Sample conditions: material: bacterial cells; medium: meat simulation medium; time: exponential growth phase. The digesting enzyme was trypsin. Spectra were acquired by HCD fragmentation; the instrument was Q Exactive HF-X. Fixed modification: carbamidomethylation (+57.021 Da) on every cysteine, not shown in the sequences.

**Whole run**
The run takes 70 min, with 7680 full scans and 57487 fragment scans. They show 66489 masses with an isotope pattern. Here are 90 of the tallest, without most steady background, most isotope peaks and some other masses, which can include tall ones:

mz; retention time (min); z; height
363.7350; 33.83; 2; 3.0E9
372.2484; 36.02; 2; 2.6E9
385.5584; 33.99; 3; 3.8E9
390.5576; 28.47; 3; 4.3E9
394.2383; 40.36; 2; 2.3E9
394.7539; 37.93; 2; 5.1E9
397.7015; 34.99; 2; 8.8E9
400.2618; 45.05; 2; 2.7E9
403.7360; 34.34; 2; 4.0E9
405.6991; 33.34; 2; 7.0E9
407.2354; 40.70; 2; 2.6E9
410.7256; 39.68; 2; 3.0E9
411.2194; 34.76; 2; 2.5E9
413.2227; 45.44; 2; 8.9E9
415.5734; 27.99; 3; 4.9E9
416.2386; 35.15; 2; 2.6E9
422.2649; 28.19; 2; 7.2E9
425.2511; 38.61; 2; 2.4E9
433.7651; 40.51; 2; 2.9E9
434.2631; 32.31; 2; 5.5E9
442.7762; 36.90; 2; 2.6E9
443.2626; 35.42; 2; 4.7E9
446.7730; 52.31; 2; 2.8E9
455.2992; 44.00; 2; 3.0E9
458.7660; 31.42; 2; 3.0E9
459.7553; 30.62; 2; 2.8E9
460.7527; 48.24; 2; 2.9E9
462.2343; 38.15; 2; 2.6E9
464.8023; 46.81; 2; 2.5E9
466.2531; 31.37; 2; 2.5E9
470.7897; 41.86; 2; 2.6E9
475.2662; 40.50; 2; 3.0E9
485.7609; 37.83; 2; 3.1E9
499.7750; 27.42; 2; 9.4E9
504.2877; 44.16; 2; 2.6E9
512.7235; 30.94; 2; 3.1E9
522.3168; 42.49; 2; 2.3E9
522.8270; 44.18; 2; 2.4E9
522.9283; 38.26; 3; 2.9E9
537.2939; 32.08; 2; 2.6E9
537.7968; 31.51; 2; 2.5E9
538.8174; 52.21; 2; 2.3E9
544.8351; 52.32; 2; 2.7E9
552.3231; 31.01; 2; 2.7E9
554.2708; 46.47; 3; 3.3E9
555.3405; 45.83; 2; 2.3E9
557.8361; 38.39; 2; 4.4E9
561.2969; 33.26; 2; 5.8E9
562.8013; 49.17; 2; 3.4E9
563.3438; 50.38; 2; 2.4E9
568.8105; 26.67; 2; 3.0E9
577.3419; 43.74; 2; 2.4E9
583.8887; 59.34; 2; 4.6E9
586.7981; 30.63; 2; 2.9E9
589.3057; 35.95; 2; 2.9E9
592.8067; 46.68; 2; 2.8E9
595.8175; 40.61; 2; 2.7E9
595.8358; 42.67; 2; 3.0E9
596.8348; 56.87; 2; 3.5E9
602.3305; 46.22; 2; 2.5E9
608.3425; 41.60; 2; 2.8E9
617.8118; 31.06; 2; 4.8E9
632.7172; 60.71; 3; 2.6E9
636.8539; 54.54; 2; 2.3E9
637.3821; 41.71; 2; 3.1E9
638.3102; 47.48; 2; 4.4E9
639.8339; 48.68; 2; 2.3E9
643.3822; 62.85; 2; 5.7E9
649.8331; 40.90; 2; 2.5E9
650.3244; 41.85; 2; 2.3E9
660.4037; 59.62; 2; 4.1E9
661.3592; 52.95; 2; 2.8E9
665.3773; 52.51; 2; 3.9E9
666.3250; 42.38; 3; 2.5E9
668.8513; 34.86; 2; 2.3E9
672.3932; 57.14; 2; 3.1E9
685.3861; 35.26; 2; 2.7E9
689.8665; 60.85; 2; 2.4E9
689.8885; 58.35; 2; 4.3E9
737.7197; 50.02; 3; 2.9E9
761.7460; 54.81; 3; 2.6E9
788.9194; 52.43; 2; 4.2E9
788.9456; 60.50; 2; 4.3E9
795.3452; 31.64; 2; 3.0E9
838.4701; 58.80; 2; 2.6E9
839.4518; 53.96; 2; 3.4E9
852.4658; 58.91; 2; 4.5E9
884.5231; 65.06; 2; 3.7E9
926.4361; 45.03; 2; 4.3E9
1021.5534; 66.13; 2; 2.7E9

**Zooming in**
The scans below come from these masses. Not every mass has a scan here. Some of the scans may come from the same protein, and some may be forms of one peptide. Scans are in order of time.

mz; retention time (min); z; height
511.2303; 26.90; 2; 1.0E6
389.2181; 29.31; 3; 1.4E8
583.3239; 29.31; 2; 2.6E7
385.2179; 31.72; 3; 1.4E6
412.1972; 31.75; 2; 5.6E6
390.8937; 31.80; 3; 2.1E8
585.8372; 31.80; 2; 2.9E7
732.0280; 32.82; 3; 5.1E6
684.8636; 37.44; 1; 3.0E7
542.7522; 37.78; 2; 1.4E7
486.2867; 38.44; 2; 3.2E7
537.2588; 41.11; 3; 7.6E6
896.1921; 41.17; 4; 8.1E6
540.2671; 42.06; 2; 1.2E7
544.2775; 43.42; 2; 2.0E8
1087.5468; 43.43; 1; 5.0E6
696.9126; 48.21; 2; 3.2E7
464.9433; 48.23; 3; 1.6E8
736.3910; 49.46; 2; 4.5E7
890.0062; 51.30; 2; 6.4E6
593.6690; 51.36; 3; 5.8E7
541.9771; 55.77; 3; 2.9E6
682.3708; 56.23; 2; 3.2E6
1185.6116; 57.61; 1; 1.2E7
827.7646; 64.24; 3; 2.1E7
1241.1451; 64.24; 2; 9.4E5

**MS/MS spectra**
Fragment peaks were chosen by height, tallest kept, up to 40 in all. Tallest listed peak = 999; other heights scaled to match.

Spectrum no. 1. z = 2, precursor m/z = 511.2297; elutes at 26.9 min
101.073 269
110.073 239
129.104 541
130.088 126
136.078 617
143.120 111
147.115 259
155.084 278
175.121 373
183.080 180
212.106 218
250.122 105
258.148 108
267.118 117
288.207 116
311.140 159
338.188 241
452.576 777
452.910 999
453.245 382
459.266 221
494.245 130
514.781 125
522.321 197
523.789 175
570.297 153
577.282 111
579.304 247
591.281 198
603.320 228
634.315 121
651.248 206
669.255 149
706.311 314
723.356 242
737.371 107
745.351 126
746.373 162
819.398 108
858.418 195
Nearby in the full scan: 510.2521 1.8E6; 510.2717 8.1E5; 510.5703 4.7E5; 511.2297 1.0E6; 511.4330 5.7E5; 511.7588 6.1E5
What each peak is: 175.121 is y1 | 591.281 is y5 | 706.311 is y6 | 819.398 is y7
Proposed peptide: SDIDEATDR, favoured, 70%; or something else, outside chance, 30%
Source protein: ATP-dependent zinc metalloprotease FtsH (ftsH, A0A1D2KGM4), if the peptide is right

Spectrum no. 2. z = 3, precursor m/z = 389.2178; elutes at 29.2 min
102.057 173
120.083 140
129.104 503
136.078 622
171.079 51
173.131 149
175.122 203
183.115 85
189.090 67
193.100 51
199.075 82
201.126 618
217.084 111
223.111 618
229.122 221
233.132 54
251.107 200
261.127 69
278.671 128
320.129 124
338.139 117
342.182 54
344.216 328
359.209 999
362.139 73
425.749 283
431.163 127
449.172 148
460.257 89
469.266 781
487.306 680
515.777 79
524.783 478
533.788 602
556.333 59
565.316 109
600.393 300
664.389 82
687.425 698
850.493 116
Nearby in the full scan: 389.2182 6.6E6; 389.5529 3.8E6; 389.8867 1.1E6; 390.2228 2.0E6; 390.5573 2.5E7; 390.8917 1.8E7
What each peak is: 102.057 is immonium E | 136.078 is immonium Y | 175.122 is y1 | 189.090 is ES-28 internal | 199.075 is ES-18 internal | 201.126 is a2 | 217.084 is ES internal | 223.111 is SY-28 internal | 229.122 is b2 | 251.107 is SY internal | 320.129 is SYS-18 internal | 338.139 is SYS internal | 342.182 is y3-17 | 344.216 is y6^2 | 359.209 is y3 | 425.749 is y7^2 | 460.257 is y8-18^2 | 469.266 is y8^2 | 487.306 is y4 | 524.783 is y9-18^2 | 533.788 is y9^2 | 600.393 is y5 | 687.425 is y6 | 850.493 is y7
Proposed peptide: VESYSIKPSR, secure, 99%
Source protein: ATP-dependent zinc metalloprotease FtsH (ftsH, A0A1D2KGM4)

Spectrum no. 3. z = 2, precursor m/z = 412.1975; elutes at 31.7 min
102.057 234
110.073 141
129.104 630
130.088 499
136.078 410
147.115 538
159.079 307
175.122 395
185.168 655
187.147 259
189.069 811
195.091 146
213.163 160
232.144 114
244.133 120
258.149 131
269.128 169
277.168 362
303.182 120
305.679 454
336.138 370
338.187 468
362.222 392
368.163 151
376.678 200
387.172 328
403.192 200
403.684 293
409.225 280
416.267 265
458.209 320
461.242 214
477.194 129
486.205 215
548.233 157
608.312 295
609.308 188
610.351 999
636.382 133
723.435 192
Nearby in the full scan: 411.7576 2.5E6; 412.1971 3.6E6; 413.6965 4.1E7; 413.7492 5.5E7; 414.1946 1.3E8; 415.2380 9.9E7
What each peak is: 102.057 is immonium E | 136.078 is immonium Y | 175.122 is y1 | 338.187 is y2 | 368.163 is y6-17^2 | 376.678 is y6^2 | 403.192 is precursor-18^2 | 403.684 is precursor-17^2 | 409.225 is y3 | 486.205 is b5
Proposed peptide: AT(-18.01)EMAYR, uncertain, 50%; or ATE(-18.01)MAYR, outside chance, 35%; or something else, outside chance, 15%
The site of the modification is ambiguous.
Source protein: ATP-dependent zinc metalloprotease FtsH (ftsH, A0A1D2KGM4)

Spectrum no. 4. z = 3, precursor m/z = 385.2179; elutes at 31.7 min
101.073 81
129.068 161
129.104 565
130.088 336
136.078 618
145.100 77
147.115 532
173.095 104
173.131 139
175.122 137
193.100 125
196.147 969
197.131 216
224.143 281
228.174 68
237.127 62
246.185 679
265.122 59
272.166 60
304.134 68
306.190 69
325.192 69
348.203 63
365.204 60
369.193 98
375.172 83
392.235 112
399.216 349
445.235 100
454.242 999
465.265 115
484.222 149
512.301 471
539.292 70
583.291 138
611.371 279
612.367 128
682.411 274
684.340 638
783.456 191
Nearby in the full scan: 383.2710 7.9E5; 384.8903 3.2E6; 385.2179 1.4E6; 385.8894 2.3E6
What each peak is: 130.088 is y1-17 | 147.115 is y1 | 197.131 is a2 | 246.185 is y2 | 348.203 is y9^3 | 365.204 is y6^2 | 465.265 is y8^2
Proposed peptide: (-17.03)-QITVDRPDVK, probable, 90%
Source protein: ATP-dependent zinc metalloprotease FtsH (ftsH, A0A1D2KGM4)

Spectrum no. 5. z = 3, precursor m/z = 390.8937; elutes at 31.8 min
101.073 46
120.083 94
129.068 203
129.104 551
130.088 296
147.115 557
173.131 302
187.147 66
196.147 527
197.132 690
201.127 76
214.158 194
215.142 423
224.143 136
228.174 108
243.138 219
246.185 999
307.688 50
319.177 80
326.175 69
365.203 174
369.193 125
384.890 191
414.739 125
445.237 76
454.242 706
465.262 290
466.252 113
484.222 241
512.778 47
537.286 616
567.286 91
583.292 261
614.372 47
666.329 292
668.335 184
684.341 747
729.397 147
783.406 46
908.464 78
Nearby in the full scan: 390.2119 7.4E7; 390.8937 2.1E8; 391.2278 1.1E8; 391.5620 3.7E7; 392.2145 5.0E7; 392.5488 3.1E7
Compared with scan 4, this peptide measures about 17.03 Da heavier. Recurring here: scan 4's y1, y2, y6^2 and y8^2.
What each peak is: 101.073 is a1 | 129.104 is y1-18 | 130.088 is y1-17 | 147.115 is y1 | 173.131 is TV-28 internal | 187.147 is IT-28 internal | 197.132 is IT-18 internal | 201.127 is TV internal | 214.158 is a2 | 215.142 is IT internal | 224.143 is b2-18 | 228.174 is y2-18 | 246.185 is y2 | 307.688 is y5^2 | 326.175 is b3-17 | 365.203 is y6^2 | 369.193 is DRP internal | 384.890 is precursor-18^3 | 414.739 is y7^2 | 454.242 is b8-18^2 | 465.262 is y8^2 | 484.222 is DRPD internal | 512.778 is b9^2 | 614.372 is y5 | 729.397 is y6 | 908.464 is b8-17
Proposed peptide: QITVDRPDVK, secure, 99%
Source protein: ATP-dependent zinc metalloprotease FtsH (ftsH, A0A1D2KGM4)

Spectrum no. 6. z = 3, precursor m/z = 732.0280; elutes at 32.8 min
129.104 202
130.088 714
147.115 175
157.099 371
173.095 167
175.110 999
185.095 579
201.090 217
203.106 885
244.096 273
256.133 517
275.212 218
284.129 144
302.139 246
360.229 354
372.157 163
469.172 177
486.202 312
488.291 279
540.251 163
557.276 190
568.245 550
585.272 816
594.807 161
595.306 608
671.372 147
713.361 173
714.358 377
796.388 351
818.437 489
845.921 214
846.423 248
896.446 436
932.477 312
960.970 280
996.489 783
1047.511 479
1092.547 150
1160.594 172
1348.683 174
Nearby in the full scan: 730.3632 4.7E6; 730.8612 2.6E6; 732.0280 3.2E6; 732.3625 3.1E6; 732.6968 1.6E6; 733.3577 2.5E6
What each peak is: 129.104 is y1-18 | 130.088 is y1-17 | 147.115 is y1 | 173.095 is TA internal | 175.110 is a2 | 185.095 is b2-18 | 201.090 is AE internal | 203.106 is b2 | 244.096 is NE internal | 256.133 is b3-18 | 275.212 is y2 | 284.129 is TAE-18 internal | 302.139 is TAE internal | 796.388 is y14^2 | 818.437 is y7 | 845.921 is y15^2 | 846.423 is y15^2+i | 896.446 is y16^2 | 932.477 is y8 | 960.970 is y17^2 | 996.489 is y18^2 | 1047.511 is y9 | 1160.594 is y10 | 1348.683 is y12
Proposed peptide: TTAETVNESTIDNPTTEDKK, secure, 99%
Source protein: ATP-dependent zinc metalloprotease FtsH (ftsH, A0A1D2KGM4)

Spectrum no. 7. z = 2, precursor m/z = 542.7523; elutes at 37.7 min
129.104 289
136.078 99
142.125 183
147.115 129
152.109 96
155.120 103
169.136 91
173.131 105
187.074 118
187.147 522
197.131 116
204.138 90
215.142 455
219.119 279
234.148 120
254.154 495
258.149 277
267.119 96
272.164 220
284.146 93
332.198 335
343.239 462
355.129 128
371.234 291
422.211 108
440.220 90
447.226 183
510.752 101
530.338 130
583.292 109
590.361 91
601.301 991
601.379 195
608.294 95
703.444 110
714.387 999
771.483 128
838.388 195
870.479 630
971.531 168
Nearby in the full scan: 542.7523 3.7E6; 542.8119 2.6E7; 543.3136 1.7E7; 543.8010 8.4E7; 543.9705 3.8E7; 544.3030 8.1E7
What each peak is: 129.104 is y1-18 | 147.115 is y1 | 219.119 is a2 | 234.148 is y2 | 422.211 is y4 | 510.752 is precursor-64^2 | 608.294 is y5 | 838.388 is y7
Proposed peptide: M(+15.99)VTEWGMSK, probable, 90%
Source protein: ATP-dependent zinc metalloprotease FtsH (ftsH, A0A1D2KGM4)

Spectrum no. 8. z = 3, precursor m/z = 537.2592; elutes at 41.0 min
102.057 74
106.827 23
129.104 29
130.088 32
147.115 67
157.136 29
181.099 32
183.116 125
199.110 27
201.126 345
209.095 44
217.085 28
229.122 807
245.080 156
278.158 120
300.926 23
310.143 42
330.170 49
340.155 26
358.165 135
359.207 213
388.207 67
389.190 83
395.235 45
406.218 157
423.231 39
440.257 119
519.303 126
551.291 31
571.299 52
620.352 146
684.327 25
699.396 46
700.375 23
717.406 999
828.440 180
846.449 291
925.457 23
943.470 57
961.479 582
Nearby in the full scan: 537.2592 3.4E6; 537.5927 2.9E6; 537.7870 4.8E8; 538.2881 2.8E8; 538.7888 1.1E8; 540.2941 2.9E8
What each peak is: 440.257 is b4-18 | 571.299 is b5-18
Proposed peptide: TKIDMSDIDEATDR, uncertain, 60%; or something else, uncertain, 40%
Source protein: ATP-dependent zinc metalloprotease FtsH (ftsH, A0A1D2KGM4), if the peptide is right

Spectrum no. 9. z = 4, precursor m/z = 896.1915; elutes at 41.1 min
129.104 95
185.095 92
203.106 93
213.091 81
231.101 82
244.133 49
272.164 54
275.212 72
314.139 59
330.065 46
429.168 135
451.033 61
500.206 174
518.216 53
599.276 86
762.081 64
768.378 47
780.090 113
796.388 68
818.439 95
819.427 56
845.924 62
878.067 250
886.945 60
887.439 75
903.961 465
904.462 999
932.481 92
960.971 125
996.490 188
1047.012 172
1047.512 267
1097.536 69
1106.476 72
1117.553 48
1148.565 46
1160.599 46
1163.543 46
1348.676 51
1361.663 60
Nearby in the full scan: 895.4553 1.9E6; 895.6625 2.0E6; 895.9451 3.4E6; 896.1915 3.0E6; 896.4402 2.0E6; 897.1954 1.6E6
What each peak is: 129.104 is y1-18 | 203.106 is a2 | 213.091 is b2-18 | 231.101 is b2 | 244.133 is DK internal | 275.212 is y2 | 314.139 is b3-18 | 429.168 is b4-18 | 500.206 is b5-18 | 518.216 is b5 | 599.276 is b6-18 | 796.388 is y14^2 | 818.439 is y7 | 845.924 is y15^2 | 887.439 is y16-18^2 | 932.481 is y8 | 960.971 is y17^2 | 996.490 is y18^2 | 1047.012 is y19^2 | 1047.512 is y9 | 1097.536 is y20^2 | 1117.553 is y31^3 | 1160.599 is y10 | 1348.676 is y12
Proposed peptide: ETTDAVDKPTIDTTTAETVNESTIDNPTTEDKK with an M+1 precursor, probable, 90%
Source protein: ATP-dependent zinc metalloprotease FtsH (ftsH, A0A1D2KGM4)

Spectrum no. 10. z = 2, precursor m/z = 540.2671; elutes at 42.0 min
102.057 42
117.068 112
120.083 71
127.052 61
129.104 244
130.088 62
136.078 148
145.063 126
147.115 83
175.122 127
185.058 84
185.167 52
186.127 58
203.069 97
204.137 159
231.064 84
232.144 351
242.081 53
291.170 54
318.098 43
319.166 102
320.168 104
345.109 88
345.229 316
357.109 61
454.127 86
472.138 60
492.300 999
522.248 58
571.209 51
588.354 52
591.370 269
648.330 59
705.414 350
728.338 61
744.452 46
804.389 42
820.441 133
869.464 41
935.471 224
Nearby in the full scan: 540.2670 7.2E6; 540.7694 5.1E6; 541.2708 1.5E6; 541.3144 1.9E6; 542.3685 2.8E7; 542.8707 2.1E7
What each peak is: 117.068 is a2 | 120.083 is immonium F | 127.052 is b2-18 | 145.063 is b2 | 175.122 is y1 | 185.058 is SN(+0.98)-18 internal | 203.069 is SN(+0.98) internal | 231.064 is N(+0.98)D internal | 232.144 is y2 | 242.081 is b3-18 | 318.098 is SN(+0.98)D internal | 345.109 is N(+0.98)DN internal | 345.229 is y3 | 357.109 is b4-18 | 472.138 is b5-17 | 492.300 is y4 | 571.209 is b6-17 | 591.370 is y5 | 705.414 is y6 | 820.441 is y7 | 935.471 is y8
Proposed peptide: GSN(+0.98)DNVFLGR, secure, 99%
Source protein: ATP-dependent zinc metalloprotease FtsH (ftsH, A0A1D2KGM4)

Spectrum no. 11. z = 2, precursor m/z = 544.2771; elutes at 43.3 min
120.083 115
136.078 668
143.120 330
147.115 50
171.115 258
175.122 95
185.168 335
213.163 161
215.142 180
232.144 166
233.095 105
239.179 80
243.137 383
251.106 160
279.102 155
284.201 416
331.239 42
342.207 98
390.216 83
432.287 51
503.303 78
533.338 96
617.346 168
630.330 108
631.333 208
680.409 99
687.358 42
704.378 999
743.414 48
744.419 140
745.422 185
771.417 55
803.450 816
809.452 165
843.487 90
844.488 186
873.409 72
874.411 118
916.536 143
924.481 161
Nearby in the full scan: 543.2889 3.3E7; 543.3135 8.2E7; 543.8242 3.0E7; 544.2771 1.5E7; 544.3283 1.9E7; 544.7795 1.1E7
What each peak is: 120.083 is immonium F | 136.078 is immonium Y | 147.115 is y1 | 251.106 is a2 | 279.102 is b2 | 331.239 is y3 | 432.287 is y4 | 533.338 is y5 | 680.409 is y6 | 809.452 is y7 | 924.481 is y8
Proposed peptide: YDEFTTALK, secure, 99%
Source protein: ATP-dependent zinc metalloprotease FtsH (ftsH, A0A1D2KGM4)

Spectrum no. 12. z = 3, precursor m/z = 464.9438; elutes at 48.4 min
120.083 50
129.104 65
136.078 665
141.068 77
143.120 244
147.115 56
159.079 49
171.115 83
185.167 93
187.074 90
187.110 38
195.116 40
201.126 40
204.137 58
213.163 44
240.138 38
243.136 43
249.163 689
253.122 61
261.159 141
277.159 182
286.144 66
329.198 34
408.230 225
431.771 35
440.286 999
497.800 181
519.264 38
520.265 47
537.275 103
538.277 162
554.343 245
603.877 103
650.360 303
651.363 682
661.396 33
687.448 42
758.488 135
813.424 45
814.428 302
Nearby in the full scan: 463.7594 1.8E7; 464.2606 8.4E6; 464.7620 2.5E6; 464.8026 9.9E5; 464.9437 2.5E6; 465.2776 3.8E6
What each peak is: 159.079 is a2 | 187.074 is b2 | 286.144 is b3 | 329.198 is y3 | 431.771 is y8-17^2 | 440.286 is y8^2 | 497.800 is y9^2 | 554.343 is y10^2 | 603.877 is y11^2 | 661.396 is y12^2
Proposed peptide: ADVLDPALLRPGR, secure, 99%
Source protein: ATP-dependent zinc metalloprotease FtsH (ftsH, A0A1D2KGM4)
Probable second peptide in the scan: LYLEFGGK (2+), giving 147.115 is y1 | 204.137 is y2 | 261.159 is y3 | 277.159 is b2 | 408.230 is y4 | 537.275 is y5 | 650.360 is y6 | 813.424 is y7

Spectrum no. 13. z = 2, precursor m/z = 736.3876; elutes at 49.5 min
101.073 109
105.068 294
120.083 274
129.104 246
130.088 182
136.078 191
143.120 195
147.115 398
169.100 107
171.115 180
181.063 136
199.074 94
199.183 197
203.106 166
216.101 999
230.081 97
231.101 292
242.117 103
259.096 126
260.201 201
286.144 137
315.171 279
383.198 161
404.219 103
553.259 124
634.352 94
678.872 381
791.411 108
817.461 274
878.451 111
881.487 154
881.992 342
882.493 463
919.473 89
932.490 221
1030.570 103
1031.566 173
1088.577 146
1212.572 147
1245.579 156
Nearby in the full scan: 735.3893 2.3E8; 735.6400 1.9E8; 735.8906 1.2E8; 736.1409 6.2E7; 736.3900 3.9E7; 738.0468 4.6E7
What each peak is: 120.083 is immonium F | 130.088 is y1-17 | 136.078 is immonium Y | 147.115 is y1 | 260.201 is y2 | 678.872 is y11^2 | 1212.572 is b10
Proposed peptide: DIRYDEFTTALK, probable, 90%
Source protein: ATP-dependent zinc metalloprotease FtsH (ftsH, A0A1D2KGM4)

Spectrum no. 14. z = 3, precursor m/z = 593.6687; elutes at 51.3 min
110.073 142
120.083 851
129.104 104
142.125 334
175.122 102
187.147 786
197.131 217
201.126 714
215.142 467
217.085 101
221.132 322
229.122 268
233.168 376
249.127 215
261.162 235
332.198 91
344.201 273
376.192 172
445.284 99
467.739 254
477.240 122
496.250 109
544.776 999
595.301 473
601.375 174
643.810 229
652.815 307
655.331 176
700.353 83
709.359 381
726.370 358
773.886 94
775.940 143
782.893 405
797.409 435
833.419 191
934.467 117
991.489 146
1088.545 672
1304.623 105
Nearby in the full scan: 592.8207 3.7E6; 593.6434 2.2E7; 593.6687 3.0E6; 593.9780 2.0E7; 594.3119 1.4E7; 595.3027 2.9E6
What each peak is: 110.073 is immonium H | 129.104 is y1-18 | 201.126 is a2 | 229.122 is b2 | 261.162 is y2 | 332.198 is y3 | 445.284 is y4 | 601.375 is y6 | 709.359 is b6 | 775.940 is y14^2
Proposed peptide: DILTEHEVQLGVIANK, probable, 90%
Source protein: ATP-dependent zinc metalloprotease FtsH (ftsH, A0A1D2KGM4)
Probable second peptide in the scan: ITFLDTPGHAAFTTMR (3+), giving 175.122 is y1 | 215.142 is b2 | 655.331 is y5 | 726.370 is y6 | 797.409 is y7 | 934.467 is y8 | 991.489 is y9 | 1088.545 is y10 | 1304.623 is y12

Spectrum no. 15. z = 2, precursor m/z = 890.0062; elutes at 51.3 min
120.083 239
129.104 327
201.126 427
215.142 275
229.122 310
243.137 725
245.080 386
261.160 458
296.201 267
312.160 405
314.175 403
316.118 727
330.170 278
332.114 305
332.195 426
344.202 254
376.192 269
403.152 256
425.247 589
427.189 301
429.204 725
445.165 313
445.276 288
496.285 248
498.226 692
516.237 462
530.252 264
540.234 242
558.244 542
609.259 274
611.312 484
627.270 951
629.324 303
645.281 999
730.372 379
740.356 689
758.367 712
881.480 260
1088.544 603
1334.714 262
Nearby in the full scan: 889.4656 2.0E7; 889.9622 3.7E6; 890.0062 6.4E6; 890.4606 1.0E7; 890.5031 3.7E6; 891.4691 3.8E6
The same neutral mass as scan 14, in a different charge state and at about the same time. The peaks in common include that scan's b2, y2, y3 and y4.
What each peak is: 129.104 is y1-18 | 201.126 is a2 | 229.122 is b2 | 261.160 is y2 | 332.195 is y3 | 425.247 is b4-18 | 445.276 is y4 | 881.480 is precursor-17^2 | 1334.714 is b12
Proposed peptide: DILTEHEVQLGVIANK, favoured, 65%; or DITLEHEVQLGVIANK, outside chance, 25%
These differ by one swap of neighbours.
Source protein: ATP-dependent zinc metalloprotease FtsH (ftsH, A0A1D2KGM4), if the peptide is right

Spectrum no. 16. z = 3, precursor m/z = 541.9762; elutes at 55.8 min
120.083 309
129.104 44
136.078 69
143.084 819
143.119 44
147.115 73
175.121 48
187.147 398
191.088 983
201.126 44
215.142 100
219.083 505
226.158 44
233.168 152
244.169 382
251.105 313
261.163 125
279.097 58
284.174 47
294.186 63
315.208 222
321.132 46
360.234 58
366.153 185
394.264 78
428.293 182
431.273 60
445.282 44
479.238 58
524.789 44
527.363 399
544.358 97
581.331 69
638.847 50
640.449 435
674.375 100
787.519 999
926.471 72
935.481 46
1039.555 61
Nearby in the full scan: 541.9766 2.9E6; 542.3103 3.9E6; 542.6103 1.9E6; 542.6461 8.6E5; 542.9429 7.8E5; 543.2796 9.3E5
What each peak is: 129.104 is y1-18 | 147.115 is y1 | 187.147 is a2 | 215.142 is b2 | 284.174 is y2 | 926.471 is y8 | 1039.555 is y9
Proposed peptide: TIIGTVLDEAEVVHK, uncertain, 60%; or something else, uncertain, 40%
Source protein: ATP-dependent zinc metalloprotease FtsH (ftsH, A0A1D2KGM4), if the peptide is right

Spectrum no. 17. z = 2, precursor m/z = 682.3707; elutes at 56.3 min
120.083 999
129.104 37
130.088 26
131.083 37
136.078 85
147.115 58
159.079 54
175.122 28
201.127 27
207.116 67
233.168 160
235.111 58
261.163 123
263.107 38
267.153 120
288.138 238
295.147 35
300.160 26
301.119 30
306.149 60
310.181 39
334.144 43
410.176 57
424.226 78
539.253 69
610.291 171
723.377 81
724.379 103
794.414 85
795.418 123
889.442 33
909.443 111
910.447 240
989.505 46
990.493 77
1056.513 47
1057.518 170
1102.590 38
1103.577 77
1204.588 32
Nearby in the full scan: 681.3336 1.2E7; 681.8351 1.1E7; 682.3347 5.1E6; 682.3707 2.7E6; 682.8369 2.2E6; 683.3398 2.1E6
What each peak is: 120.083 is immonium F | 175.122 is y1 | 233.168 is a2 | 261.163 is b2 | 889.442 is y7 | 990.493 is y8 | 1103.577 is y9
Proposed peptide: FLLTEN(+0.98)ELLDR, uncertain, 55%; or something else, uncertain, 45%
Source protein: ATP-dependent zinc metalloprotease FtsH (ftsH, A0A1D2KGM4), if the peptide is right

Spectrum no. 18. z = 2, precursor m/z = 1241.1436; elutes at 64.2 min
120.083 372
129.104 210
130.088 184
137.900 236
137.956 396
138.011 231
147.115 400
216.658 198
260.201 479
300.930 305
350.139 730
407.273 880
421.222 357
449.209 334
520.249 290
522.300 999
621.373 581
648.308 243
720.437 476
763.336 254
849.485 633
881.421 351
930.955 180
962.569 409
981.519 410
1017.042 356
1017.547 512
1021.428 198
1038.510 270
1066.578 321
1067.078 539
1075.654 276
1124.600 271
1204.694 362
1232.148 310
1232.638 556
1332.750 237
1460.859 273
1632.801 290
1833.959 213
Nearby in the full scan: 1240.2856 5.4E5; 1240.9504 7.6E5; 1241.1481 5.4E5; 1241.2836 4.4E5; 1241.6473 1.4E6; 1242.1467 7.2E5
What each peak is: 120.083 is immonium F | 129.104 is y1-18 | 130.088 is y1-17 | 147.115 is y1 | 260.201 is y2 | 350.139 is b3 | 407.273 is y3 | 449.209 is b4 | 520.249 is b5 | 522.300 is y4 | 621.373 is y5 | 648.308 is b7 | 720.437 is y6 | 763.336 is b8 | 849.485 is y7 | 881.421 is b16^2 | 930.955 is b17^2 | 962.569 is y8 | 981.519 is y17^2 | 1017.042 is y18^2 | 1017.547 is y18^2+i | 1021.428 is b10 | 1066.578 is y19^2 | 1067.078 is y19^2+i | 1075.654 is y9 | 1204.694 is y10 | 1232.148 is precursor-18^2 | 1232.638 is precursor-17^2 | 1332.750 is y11 | 1460.859 is y12 | 1632.801 is b15 | 1833.959 is y15
Proposed peptide: FSDVAGADEEKQELIEVVDFLK, secure, 99%
Source protein: ATP-dependent zinc metalloprotease FtsH (ftsH, A0A1D2KGM4)

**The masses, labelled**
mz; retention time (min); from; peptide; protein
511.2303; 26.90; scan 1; SDIDEATDR (uncertain); ftsH, if the peptide is right
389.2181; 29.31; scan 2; VESYSIKPSR; ftsH
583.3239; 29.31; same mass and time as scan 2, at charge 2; VESYSIKPSR; ftsH
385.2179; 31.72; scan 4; (-17.03)-QITVDRPDVK; ftsH
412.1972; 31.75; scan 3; AT(-18.01)EMAYR (site uncertain); ftsH
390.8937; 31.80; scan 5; QITVDRPDVK; ftsH
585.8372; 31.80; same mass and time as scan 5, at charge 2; QITVDRPDVK; ftsH
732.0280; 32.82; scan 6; TTAETVNESTIDNPTTEDKK; ftsH
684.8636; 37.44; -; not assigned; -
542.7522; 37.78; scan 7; M(+15.99)VTEWGMSK; ftsH
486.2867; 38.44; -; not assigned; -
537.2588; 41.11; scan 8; TKIDMSDIDEATDR (uncertain); ftsH, if the peptide is right
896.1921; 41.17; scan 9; ETTDAVDKPTIDTTTAETVNESTIDNPTTEDKK with an M+1 precursor; ftsH
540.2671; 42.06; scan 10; GSN(+0.98)DNVFLGR; ftsH
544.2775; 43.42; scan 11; YDEFTTALK; ftsH
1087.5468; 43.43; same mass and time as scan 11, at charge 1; YDEFTTALK; ftsH
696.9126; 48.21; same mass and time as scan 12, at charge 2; ADVLDPALLRPGR; ftsH
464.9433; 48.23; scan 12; ADVLDPALLRPGR; ftsH
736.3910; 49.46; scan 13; DIRYDEFTTALK; ftsH
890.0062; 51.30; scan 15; DILTEHEVQLGVIANK (uncertain); ftsH, if the peptide is right
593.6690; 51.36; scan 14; DILTEHEVQLGVIANK; ftsH
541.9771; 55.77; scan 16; TIIGTVLDEAEVVHK (uncertain); ftsH, if the peptide is right
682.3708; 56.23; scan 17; FLLTEN(+0.98)ELLDR (uncertain); ftsH, if the peptide is right
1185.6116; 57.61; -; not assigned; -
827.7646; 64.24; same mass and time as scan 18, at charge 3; FSDVAGADEEKQELIEVVDFLK; ftsH
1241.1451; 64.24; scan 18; FSDVAGADEEKQELIEVVDFLK; ftsH

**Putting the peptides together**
- Scans 2, 3, 4, 5, 6, 7, 9, 10, 11, 12, 13, 14 and 18: 12 peptides of ATP-dependent zinc metalloprotease FtsH (ftsH, A0A1D2KGM4). These scans cover residues 34-45, 49-58, 171-192, 320-332, 336-345, 514-529, 538-547, 580-595 and 644-676 of its 676 residues. Scans 1, 8, 15, 16 and 17 may belong here too.